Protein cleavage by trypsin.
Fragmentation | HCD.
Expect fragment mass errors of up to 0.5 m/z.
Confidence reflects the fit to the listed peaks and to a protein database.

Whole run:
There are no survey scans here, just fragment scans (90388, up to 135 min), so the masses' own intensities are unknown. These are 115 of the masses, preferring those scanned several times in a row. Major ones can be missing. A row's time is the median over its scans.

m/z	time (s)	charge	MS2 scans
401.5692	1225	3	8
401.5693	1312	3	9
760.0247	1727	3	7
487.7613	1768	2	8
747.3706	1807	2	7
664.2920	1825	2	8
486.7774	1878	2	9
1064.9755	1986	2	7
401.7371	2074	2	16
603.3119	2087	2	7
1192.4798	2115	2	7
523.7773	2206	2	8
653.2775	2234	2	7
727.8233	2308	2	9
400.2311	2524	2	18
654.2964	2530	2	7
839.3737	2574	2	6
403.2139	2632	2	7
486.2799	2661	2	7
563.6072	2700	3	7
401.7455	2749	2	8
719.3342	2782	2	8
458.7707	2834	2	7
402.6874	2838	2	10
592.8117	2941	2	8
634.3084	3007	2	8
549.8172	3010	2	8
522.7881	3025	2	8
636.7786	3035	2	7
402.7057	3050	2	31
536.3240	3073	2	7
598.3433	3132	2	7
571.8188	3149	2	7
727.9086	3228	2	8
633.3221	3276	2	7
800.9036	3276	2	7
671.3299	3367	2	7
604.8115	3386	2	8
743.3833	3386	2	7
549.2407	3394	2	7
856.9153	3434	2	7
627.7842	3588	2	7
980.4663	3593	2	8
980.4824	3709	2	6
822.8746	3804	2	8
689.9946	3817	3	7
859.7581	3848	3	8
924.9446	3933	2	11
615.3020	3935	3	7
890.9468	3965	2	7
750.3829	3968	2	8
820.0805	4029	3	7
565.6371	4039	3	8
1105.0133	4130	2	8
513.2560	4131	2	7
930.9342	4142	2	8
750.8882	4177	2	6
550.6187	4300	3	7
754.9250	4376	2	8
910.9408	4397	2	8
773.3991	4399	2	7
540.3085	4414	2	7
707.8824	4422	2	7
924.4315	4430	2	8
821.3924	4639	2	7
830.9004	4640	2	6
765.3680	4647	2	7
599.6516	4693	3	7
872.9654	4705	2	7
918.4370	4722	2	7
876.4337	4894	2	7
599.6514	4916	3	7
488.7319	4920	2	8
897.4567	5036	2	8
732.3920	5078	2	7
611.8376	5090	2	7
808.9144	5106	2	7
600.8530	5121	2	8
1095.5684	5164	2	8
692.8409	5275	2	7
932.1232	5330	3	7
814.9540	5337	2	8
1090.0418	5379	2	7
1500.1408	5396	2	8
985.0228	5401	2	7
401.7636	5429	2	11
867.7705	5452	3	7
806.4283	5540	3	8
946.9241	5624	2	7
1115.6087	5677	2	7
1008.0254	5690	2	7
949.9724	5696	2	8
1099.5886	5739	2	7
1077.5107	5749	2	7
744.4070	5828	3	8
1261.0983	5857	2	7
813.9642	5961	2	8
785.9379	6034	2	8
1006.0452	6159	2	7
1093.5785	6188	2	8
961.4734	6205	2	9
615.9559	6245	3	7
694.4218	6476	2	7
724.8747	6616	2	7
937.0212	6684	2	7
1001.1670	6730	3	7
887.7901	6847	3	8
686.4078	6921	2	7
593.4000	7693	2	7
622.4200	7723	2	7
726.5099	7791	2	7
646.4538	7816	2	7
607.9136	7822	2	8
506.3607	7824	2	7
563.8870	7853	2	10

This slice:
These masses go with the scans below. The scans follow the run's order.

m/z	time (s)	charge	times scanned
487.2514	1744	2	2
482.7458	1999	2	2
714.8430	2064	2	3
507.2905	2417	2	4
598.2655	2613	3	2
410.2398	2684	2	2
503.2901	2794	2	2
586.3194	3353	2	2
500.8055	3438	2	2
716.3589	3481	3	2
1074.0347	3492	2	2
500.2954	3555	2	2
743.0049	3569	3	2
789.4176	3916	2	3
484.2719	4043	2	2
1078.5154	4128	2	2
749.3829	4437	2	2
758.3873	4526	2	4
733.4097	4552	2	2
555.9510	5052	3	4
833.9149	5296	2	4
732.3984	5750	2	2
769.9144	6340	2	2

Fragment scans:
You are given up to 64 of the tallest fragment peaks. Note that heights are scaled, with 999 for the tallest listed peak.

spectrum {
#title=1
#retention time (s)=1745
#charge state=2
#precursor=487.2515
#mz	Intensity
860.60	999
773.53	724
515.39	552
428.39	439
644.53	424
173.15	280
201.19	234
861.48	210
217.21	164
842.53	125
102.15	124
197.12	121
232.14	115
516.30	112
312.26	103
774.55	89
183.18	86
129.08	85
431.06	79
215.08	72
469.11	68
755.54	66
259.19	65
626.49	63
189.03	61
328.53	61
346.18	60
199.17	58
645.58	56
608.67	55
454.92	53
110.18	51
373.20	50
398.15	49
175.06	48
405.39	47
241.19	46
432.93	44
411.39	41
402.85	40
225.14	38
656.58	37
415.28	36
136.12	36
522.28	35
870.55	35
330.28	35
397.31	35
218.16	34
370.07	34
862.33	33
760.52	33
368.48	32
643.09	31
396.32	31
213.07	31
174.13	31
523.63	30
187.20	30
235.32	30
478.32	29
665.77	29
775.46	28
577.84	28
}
Best candidate: ISEESPVGR
Certainty: 99%
Identified fragments:
173.15 a2
183.18 b2-H2O
201.19 b2
232.14 y2
312.26 b3-H2O
330.28 b3
411.39 y4-NH3
428.39 y4
515.39 y5
516.30 y5 13C
626.49 y6-H2O
644.53 y6
645.58 y6 13C
755.54 y7-H2O
773.53 y7
774.55 y7 13C
842.53 y8-H2O
860.60 y8
861.48 y8 13C

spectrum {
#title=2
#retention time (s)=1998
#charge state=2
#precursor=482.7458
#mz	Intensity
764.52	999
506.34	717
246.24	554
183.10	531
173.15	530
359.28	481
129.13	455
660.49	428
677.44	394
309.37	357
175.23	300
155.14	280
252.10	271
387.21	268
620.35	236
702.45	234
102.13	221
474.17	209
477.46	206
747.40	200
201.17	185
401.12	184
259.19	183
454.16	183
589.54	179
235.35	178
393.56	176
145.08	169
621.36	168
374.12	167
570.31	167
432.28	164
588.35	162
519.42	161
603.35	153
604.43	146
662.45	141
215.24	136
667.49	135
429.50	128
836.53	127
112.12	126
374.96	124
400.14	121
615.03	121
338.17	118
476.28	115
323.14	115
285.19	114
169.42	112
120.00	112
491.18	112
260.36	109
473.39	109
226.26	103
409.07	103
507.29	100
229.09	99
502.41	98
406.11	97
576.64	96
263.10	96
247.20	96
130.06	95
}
Best candidate: EASGNFIAR
Certainty: 99%
Identified fragments:
102.13 a1
120.00 immonium F
173.15 a2
175.23 y1
183.10 b2-H2O
201.17 b2
246.24 y2
359.28 y3
506.34 y4
507.29 y4 13C
588.35 b6-H2O
603.35 y5-NH3
620.35 y5
677.44 y6
747.40 y7-NH3
764.52 y7

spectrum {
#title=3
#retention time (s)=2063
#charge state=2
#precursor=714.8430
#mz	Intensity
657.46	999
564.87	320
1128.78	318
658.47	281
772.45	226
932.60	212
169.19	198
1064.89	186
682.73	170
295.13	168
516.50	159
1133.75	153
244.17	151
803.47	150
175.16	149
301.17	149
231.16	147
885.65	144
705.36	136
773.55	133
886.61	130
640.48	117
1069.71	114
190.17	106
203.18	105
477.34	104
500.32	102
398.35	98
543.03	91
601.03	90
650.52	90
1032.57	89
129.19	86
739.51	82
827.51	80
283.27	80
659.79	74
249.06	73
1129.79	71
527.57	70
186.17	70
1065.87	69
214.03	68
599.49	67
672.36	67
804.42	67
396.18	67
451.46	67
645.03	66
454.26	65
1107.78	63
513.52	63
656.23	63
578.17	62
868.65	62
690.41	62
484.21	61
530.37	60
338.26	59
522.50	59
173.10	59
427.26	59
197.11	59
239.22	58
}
Best candidate: DGQPVEGM(ox)VGAQPK
Certainty: 99%
Identified fragments:
129.19 y1-H2O
173.10 b2
244.17 y2
283.27 b3-H2O
301.17 b3
398.35 b4
500.32 y5
516.50 y10(2+)
564.87 y11(2+)
599.49 y6
657.46 y13(2+)
803.47 y8
804.42 y8 13C
932.60 y9
1128.78 y11
1129.79 y11 13C

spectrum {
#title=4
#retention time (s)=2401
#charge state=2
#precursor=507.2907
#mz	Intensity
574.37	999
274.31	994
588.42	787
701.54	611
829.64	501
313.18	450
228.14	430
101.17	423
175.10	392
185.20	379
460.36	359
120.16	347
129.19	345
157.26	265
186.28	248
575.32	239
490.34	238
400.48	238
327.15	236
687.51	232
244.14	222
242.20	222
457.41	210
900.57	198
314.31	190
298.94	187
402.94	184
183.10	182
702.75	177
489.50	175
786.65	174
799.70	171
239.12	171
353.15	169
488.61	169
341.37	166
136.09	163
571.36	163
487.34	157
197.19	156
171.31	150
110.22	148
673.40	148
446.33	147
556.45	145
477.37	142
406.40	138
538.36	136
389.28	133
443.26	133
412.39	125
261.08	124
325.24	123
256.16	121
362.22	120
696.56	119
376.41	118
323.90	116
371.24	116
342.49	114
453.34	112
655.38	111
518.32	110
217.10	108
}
Best candidate: LAQLQADVR
Certainty: 99%
Identified fragments:
157.26 a2 or y1-H2O
175.10 y1
185.20 b2
274.31 y2
313.18 b3
389.28 y3
460.36 y4
571.36 y5-NH3
588.42 y5
701.54 y6
829.64 y7
900.57 y8

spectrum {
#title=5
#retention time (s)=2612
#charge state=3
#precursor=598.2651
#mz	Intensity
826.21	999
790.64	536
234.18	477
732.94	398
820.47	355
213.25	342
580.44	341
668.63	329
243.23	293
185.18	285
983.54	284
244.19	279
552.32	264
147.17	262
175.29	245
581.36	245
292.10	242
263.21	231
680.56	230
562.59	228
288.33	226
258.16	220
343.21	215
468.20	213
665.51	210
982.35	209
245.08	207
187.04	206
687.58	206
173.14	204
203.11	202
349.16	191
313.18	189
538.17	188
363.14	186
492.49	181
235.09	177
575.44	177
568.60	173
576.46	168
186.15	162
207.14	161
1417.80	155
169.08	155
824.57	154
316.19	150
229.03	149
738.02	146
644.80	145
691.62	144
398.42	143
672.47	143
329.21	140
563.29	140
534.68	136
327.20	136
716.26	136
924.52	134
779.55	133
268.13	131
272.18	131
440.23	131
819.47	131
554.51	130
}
Best candidate: AAADEAEEAVRSEDDSK
Certainty: 99%
Identified fragments:
147.17 y1
175.29 y3(2+)
234.18 y2
329.21 b4
349.16 y3
440.23 b5-H2O or y12-H2O(3+)
468.20 y8(2+)
568.60 y10(2+)
665.51 b13(2+)
668.63 y12(2+)
680.56 y6
732.94 y13(2+)
790.64 y14(2+)
819.47 y7-NH3
826.21 y15(2+)

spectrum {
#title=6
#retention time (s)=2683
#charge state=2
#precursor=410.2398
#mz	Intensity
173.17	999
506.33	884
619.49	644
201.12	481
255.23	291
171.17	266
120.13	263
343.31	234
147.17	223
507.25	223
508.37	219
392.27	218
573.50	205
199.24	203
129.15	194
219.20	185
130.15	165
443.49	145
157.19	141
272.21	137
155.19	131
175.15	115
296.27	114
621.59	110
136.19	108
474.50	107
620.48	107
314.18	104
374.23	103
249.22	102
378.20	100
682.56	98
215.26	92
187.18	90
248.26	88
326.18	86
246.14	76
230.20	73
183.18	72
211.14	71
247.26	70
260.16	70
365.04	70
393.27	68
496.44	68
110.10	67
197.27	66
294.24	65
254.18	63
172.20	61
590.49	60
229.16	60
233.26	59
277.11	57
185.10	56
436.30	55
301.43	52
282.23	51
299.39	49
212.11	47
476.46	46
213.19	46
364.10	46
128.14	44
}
Best candidate: SLIYAPR
Certainty: 99%
Identified fragments:
136.19 immonium Y
157.19 y1-H2O
173.17 a2
175.15 y1
183.18 b2-H2O
201.12 b2
255.23 y2-NH3
272.21 y2
296.27 b3-H2O
314.18 b3
326.18 y3-NH3
343.31 y3
506.33 y4
507.25 y4 13C
619.49 y5
620.48 y5 13C

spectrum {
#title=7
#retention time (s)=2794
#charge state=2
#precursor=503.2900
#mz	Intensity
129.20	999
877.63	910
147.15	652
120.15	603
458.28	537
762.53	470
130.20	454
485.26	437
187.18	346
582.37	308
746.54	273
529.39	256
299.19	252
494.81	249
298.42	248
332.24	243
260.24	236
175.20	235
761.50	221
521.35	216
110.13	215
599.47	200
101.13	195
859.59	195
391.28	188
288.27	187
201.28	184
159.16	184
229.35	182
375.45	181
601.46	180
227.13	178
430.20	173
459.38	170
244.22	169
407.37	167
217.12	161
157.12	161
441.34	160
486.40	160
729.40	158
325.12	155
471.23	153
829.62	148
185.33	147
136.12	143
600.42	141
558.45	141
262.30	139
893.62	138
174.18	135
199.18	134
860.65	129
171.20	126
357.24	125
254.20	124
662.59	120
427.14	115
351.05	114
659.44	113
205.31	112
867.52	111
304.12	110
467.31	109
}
Best candidate: no peptide assigned

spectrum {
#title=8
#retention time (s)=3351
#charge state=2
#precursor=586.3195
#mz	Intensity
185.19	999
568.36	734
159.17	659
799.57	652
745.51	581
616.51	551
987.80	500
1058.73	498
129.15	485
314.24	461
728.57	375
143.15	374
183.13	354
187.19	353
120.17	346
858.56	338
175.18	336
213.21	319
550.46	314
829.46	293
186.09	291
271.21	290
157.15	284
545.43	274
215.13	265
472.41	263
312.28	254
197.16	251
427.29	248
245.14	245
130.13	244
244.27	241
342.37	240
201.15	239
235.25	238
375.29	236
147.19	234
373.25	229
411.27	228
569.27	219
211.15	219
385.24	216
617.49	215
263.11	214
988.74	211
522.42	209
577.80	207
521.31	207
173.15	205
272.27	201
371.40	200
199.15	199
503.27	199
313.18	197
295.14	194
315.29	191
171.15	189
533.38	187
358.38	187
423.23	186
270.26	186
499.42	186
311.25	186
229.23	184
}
Best candidate: IAEIEAQLER
Certainty: 99%
Identified fragments:
157.15 a2 or y1-H2O
175.18 y1
185.19 b2
314.24 b3
427.29 b4
545.43 y4
616.51 y5
617.49 y5 13C
745.51 y6
858.56 y7
987.80 y8
988.74 y8 13C
1058.73 y9

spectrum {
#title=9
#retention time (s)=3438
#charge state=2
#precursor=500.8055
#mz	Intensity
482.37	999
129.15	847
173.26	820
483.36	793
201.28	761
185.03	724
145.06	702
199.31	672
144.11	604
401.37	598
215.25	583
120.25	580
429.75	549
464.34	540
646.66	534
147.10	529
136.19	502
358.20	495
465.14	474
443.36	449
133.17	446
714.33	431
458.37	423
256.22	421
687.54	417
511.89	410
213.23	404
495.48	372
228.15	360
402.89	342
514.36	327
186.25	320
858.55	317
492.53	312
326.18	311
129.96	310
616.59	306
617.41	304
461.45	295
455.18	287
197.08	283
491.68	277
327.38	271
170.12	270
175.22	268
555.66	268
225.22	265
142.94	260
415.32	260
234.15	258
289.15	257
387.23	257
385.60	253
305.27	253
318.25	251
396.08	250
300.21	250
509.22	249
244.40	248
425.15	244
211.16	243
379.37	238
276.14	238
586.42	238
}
Best candidate: ITVTPLAASK
Certainty: 90%
Identified fragments:
129.15 y1-H2O
147.10 y1
197.08 b2-H2O
215.25 b2
234.15 y2
305.27 y3
387.23 a4
415.32 b4
586.42 y6
687.54 y7

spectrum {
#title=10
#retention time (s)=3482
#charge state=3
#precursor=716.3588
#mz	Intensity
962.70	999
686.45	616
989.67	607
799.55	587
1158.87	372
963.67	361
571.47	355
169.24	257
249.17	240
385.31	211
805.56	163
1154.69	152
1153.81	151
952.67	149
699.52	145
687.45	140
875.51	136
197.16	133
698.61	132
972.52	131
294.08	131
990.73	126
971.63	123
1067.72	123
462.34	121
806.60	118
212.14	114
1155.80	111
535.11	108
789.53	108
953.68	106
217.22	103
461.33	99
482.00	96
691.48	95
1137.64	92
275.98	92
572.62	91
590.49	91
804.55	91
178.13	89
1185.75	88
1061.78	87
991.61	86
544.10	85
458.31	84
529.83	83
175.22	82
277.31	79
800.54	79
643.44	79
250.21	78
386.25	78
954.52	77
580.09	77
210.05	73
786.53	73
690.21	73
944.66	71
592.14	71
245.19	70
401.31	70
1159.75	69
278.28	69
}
Best candidate: VDKDTTGSANPVYLDGEPIR
Certainty: 99%
Identified fragments:
175.22 y1
197.16 b2-H2O
385.31 y3
386.25 y3 13C
458.31 b4
482.00 y8(2+)
535.11 b11-H2O(2+)
544.10 b11(2+)
571.47 y5
572.62 y5 13C
580.09 y10(2+)
643.44 b6-NH3
686.45 y6
687.45 y6 13C
699.52 b7-H2O
799.55 y7
800.54 y7 13C
804.55 b8
875.51 b9
944.66 y8-H2O
962.70 y8
963.67 y8 13C
972.52 b10-NH3
989.67 b10
990.73 b10 13C
1061.78 y9
1158.87 y10
1159.75 y10 13C
1185.75 b12

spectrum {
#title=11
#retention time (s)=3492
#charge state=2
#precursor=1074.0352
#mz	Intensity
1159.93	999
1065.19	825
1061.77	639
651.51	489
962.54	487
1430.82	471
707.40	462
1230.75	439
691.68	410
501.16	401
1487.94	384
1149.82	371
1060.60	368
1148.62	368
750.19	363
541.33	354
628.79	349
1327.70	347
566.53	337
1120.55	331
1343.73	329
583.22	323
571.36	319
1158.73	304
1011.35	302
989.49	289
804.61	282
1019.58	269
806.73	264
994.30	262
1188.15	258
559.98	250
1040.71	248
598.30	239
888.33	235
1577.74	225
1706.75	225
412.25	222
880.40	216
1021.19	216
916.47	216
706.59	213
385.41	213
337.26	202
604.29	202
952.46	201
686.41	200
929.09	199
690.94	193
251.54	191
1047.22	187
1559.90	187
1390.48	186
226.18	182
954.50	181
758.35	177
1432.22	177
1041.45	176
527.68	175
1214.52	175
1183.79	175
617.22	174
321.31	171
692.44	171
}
Same neutral mass as scan 10, in a different charge state and at about the same time. Recurring here: scan 10's b8, b10, y3, y5, y6, y8, y9 and y10.
Best candidate: VDKDTTGSANPVYLDGEPIR
Certainty: 90%
Identified fragments:
385.41 y3
541.33 b5-H2O
571.36 y5
686.41 y6
804.61 b8
962.54 y8
989.49 b10
1061.77 y9
1065.19 p-H2O(2+)
1158.73 y10
1343.73 y12
1430.82 y13
1487.94 y14

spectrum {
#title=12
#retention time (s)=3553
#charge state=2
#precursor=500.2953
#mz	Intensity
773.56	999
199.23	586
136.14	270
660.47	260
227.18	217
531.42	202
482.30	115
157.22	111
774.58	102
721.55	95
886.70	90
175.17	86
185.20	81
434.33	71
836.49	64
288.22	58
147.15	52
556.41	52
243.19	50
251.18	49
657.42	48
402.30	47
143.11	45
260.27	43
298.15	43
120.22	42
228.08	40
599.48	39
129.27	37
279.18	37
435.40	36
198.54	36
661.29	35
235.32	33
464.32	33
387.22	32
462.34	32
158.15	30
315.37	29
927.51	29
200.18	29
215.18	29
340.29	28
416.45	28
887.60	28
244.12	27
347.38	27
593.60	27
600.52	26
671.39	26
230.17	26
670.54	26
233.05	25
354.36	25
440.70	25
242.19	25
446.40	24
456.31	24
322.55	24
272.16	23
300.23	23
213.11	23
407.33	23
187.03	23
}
Best candidate: LILEENLR
Certainty: 99%
Identified fragments:
157.22 y1-H2O
175.17 y1
199.23 a2
227.18 b2
288.22 y2
340.29 b3
402.30 y3
531.42 y4
660.47 y5
661.29 y5 13C
773.56 y6
774.58 y6 13C
886.70 y7
887.60 y7 13C

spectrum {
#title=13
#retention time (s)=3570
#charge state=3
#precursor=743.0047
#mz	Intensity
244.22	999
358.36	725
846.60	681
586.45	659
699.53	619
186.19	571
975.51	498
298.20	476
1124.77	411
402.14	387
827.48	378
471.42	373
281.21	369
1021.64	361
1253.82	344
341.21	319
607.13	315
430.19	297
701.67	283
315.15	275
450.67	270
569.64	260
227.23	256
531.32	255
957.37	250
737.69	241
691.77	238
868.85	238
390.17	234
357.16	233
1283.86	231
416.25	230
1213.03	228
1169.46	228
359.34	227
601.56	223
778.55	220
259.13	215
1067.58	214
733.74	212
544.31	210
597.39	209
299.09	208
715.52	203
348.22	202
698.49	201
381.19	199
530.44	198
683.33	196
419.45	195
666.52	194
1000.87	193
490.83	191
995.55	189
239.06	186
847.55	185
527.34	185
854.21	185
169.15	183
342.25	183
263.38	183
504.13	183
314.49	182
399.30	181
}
Best candidate: ANESAKDM(ox)TC(cam)QEFIDLNPK
Certainty: 99%
Identified fragments:
169.15 b2-NH3
186.19 b2
227.23 y2-NH3
244.22 y2
298.20 b3-NH3
315.15 b3
358.36 y3
359.34 y3 13C
402.14 b4
471.42 y4
586.45 y5
601.56 b6
698.49 b7-H2O
699.53 y6
846.60 y7
847.55 y7 13C
957.37 y16(2+)
975.51 y8
1021.64 y17(2+)

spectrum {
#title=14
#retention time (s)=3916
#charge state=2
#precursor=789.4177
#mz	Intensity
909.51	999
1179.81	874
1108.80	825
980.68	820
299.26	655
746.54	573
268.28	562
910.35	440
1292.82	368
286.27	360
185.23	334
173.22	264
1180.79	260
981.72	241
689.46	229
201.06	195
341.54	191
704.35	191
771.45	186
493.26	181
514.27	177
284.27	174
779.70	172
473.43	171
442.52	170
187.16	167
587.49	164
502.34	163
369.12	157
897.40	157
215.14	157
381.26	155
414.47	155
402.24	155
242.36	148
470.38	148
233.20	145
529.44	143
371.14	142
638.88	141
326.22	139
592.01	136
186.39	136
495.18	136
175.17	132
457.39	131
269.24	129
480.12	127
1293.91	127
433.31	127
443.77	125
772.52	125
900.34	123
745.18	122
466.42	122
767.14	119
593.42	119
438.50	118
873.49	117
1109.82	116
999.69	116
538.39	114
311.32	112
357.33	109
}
Best candidate: ALTLAQAYGSEAVQR
Certainty: 99%
Identified fragments:
175.17 y1
185.23 b2
268.28 b3-H2O
286.27 b3
402.24 y3
442.52 a5
470.38 b5
473.43 y4
689.46 y6
746.54 y7
909.51 y8
910.35 y8 13C
980.68 y9
981.72 y9 13C
1108.80 y10
1109.82 y10 13C
1179.81 y11
1180.79 y11 13C
1292.82 y12
1293.91 y12 13C

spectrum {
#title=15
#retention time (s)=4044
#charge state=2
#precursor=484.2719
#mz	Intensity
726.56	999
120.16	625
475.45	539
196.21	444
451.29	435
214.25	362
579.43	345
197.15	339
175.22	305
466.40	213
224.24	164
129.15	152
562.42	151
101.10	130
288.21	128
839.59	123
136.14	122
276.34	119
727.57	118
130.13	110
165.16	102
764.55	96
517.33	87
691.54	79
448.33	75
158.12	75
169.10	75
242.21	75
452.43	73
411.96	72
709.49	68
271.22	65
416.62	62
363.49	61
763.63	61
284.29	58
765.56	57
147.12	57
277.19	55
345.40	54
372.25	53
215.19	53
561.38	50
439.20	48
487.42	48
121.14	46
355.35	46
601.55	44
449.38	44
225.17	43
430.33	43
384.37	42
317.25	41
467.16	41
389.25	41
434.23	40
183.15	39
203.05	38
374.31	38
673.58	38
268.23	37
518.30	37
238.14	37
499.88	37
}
Best candidate: QIFQYLR
Certainty: 99%
Identified fragments:
101.10 a1
120.16 immonium F
136.14 immonium Y
175.22 y1
214.25 a2
224.24 b2-H2O
242.21 b2
271.22 y2-NH3
288.21 y2
372.25 b3-NH3
389.25 b3
451.29 y3
452.43 y3 13C
475.45 p-H2O(2+)
517.33 b4
518.30 b4 13C
561.38 y4-H2O
562.42 y4-NH3
579.43 y4
709.49 y5-NH3
726.56 y5
727.57 y5 13C
839.59 y6

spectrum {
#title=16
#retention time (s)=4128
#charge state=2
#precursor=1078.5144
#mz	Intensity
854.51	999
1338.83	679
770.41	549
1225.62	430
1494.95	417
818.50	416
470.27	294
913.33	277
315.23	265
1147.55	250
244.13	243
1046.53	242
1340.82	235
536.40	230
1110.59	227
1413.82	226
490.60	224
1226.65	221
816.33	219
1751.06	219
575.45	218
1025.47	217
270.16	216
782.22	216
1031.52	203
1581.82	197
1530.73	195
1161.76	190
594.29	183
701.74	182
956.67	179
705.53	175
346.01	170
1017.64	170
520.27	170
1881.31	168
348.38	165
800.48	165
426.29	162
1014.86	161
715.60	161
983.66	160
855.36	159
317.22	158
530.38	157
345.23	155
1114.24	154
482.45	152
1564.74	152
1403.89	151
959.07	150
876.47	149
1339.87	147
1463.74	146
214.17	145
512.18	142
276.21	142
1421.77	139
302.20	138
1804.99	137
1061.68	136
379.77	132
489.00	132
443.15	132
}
Best candidate: GTVSTESGVLN(deam)QQPYGFNTR
Certainty: 80%
Runners-up: GTVSTESGVLNQQ(deam)PYGFNTR (prob. 10%)
Identified fragments, assuming the first:
276.21 y2
317.22 a4
345.23 b4
520.27 y4-NH3
575.45 b6
594.29 y5
800.48 b9-H2O
818.50 b9
854.51 y7
855.36 y7 13C
1046.53 b11
1110.59 y9
1225.62 y10
1226.65 y10 13C
1338.83 y11
1339.87 y11 13C
1494.95 y13
1564.74 y14-NH3
1581.82 y14

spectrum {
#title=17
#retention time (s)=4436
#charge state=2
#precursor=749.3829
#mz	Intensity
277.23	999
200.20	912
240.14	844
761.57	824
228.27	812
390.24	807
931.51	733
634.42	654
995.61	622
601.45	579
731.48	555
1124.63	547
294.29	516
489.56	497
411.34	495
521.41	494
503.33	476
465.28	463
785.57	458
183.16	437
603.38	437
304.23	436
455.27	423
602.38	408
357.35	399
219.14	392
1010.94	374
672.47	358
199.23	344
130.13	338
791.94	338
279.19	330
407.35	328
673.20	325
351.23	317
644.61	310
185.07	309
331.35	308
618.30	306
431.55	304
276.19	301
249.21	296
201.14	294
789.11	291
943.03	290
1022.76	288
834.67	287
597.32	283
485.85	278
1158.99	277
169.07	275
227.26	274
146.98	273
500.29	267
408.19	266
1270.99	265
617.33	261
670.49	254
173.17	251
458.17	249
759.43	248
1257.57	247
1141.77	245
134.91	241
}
Best candidate: QVEQEVLASGYFK
Certainty: 98%
Identified fragments:
200.20 a2
228.27 b2
294.29 y2
357.35 b3
597.32 b5-NH3
601.45 y5
672.47 y6
785.57 y7
1141.77 y10

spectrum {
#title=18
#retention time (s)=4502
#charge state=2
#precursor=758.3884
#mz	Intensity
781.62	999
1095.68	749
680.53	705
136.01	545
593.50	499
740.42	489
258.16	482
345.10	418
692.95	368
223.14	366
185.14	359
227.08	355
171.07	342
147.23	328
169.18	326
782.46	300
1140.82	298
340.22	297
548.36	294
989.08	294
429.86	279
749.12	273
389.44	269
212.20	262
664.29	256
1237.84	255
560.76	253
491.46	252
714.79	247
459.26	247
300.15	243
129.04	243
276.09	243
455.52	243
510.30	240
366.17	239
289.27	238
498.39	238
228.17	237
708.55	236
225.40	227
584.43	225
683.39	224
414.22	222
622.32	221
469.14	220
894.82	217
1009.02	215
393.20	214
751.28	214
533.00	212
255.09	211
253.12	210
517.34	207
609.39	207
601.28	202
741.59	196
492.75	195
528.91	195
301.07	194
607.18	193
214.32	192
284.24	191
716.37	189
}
Best candidate: LGSYSNITSGFIEK
Certainty: 99%
Identified fragments:
136.01 immonium Y
147.23 y1
171.07 b2
258.16 b3
276.09 y2
389.44 y3
393.20 a4
548.36 y10(2+)
593.50 y5
622.32 b6
680.53 y6
781.62 y7
782.46 y7 13C
894.82 y8
1095.68 y10

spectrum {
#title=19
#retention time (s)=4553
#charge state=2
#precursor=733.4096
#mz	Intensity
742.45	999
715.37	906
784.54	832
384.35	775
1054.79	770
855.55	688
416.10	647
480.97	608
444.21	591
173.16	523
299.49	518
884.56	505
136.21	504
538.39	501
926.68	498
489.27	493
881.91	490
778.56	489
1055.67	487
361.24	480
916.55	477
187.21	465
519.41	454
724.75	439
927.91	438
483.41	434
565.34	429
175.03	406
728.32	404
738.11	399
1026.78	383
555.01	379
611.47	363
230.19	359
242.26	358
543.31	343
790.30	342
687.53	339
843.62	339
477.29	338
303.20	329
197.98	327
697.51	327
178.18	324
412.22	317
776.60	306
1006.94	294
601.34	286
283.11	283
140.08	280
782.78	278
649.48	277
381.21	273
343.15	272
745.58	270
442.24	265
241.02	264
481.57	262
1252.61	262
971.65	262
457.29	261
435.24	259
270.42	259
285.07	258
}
Best candidate: LGAGLQALGLQPGDR
Certainty: 99%
Identified fragments:
175.03 y1
242.26 b3
299.49 b4
412.22 b5
444.21 y4
611.47 b7
724.75 p-H2O(2+)
742.45 y7
855.55 y8
926.68 y9
1054.79 y10
1055.67 y10 13C

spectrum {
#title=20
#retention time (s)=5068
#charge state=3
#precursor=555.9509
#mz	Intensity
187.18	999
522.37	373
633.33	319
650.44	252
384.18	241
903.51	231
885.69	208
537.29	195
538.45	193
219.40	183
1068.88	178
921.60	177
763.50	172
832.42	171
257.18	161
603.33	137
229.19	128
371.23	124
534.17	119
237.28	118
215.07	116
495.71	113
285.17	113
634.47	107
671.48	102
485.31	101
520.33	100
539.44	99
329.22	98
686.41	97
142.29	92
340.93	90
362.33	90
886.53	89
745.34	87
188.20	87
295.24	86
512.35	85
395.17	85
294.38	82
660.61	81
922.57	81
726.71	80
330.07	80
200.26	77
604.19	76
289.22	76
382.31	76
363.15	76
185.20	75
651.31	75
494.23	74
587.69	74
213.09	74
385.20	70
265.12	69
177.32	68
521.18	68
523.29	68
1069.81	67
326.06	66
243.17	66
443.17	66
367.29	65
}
Best candidate: DVFVHFSAIQGNGFK
Certainty: 99%
Identified fragments:
187.18 a2
215.07 b2
294.38 y2
362.33 b3
382.31 y7(2+)
522.37 y5
523.29 y5 13C
603.33 y11(2+)
633.33 y6-NH3
634.47 y6-NH3 13C
650.44 y6
651.31 y6 13C
726.71 y13(2+)
745.34 b6
763.50 y7
832.42 b7
903.51 b8
921.60 y9
922.57 y9 13C

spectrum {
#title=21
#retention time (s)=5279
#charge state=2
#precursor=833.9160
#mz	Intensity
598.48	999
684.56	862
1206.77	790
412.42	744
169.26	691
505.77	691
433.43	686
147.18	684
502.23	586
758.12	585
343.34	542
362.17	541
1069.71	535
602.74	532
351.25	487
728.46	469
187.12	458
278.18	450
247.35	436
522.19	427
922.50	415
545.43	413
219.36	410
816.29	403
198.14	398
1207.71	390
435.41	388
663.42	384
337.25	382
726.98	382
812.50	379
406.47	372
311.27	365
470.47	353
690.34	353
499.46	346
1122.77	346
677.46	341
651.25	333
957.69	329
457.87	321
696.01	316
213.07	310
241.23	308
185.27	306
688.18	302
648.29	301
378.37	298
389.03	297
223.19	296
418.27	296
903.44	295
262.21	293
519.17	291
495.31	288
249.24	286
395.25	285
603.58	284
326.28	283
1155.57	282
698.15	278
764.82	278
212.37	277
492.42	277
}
Against scan 20, this peptide measures about 0.99 Da heavier. Recurring here: that scan's b3, b8 and y13(2+).
Best candidate: DVFVHFSAIQGN(deam)GFK
Certainty: 60%
Runners-up: DVFVHFSAIQ(deam)GNGFK (prob. 35%)
Identified fragments, assuming the first:
147.18 y1
187.12 a2
351.25 y3
362.17 b3
418.27 y8(2+)
598.48 b5
651.25 y6
726.98 y13(2+)
903.44 b8
922.50 y9
1069.71 y10
1206.77 y11
1207.71 y11 13C

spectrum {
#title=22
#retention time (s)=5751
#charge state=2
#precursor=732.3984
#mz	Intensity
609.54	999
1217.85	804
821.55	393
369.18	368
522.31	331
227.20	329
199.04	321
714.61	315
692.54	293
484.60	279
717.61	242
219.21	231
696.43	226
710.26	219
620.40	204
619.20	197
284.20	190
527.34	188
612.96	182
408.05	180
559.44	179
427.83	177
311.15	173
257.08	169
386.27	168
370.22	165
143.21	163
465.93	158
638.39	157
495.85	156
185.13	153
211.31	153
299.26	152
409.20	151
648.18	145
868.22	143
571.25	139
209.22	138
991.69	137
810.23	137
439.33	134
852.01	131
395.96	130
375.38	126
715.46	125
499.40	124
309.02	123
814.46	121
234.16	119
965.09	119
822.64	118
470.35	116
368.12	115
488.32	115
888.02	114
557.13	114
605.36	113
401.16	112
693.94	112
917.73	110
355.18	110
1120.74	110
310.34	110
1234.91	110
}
Best candidate: FVPEGIEGIIAYR
Certainty: 99%
Identified fragments:
219.21 a2
522.31 y4
609.54 y11(2+)
692.54 y6
821.55 y7
822.64 y7 13C
991.69 y9
1120.74 y10
1217.85 y11

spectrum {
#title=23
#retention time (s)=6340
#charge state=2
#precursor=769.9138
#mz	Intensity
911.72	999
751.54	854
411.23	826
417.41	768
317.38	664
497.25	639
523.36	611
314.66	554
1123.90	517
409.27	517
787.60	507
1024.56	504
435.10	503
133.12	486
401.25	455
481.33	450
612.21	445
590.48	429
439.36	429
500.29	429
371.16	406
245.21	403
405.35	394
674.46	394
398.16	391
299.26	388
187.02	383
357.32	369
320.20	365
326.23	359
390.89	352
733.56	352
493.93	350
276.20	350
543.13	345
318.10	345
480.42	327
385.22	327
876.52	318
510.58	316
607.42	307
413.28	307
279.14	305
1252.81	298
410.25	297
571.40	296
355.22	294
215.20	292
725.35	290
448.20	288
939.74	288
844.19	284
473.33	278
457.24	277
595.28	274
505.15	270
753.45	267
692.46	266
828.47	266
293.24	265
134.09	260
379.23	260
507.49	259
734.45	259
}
Best candidate: GTAGEVIYQFVGGLK
Certainty: 90%
Identified fragments:
317.38 y3
473.33 y5
911.72 y8
1024.56 y9
1123.90 y10
1252.81 y11

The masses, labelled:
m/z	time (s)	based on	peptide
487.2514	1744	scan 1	ISEESPVGR
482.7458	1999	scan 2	EASGNFIAR
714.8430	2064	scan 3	DGQPVEGM(ox)VGAQPK
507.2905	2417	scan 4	LAQLQADVR
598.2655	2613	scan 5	AAADEAEEAVRSEDDSK
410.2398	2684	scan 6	SLIYAPR
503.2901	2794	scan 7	unknown
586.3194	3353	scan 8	IAEIEAQLER
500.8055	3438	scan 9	ITVTPLAASK
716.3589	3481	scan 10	VDKDTTGSANPVYLDGEPIR
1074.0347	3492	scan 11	VDKDTTGSANPVYLDGEPIR
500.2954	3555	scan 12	LILEENLR
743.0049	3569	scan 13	ANESAKDM(ox)TC(cam)QEFIDLNPK
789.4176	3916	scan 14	ALTLAQAYGSEAVQR
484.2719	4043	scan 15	QIFQYLR
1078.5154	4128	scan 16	GTVSTESGVLN(deam)QQPYGFNTR (site uncertain)
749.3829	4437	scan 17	QVEQEVLASGYFK
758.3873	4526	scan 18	LGSYSNITSGFIEK
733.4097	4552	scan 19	LGAGLQALGLQPGDR
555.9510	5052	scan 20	DVFVHFSAIQGNGFK
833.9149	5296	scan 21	DVFVHFSAIQGN(deam)GFK (site uncertain)
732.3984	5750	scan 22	FVPEGIEGIIAYR
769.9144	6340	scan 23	GTAGEVIYQFVGGLK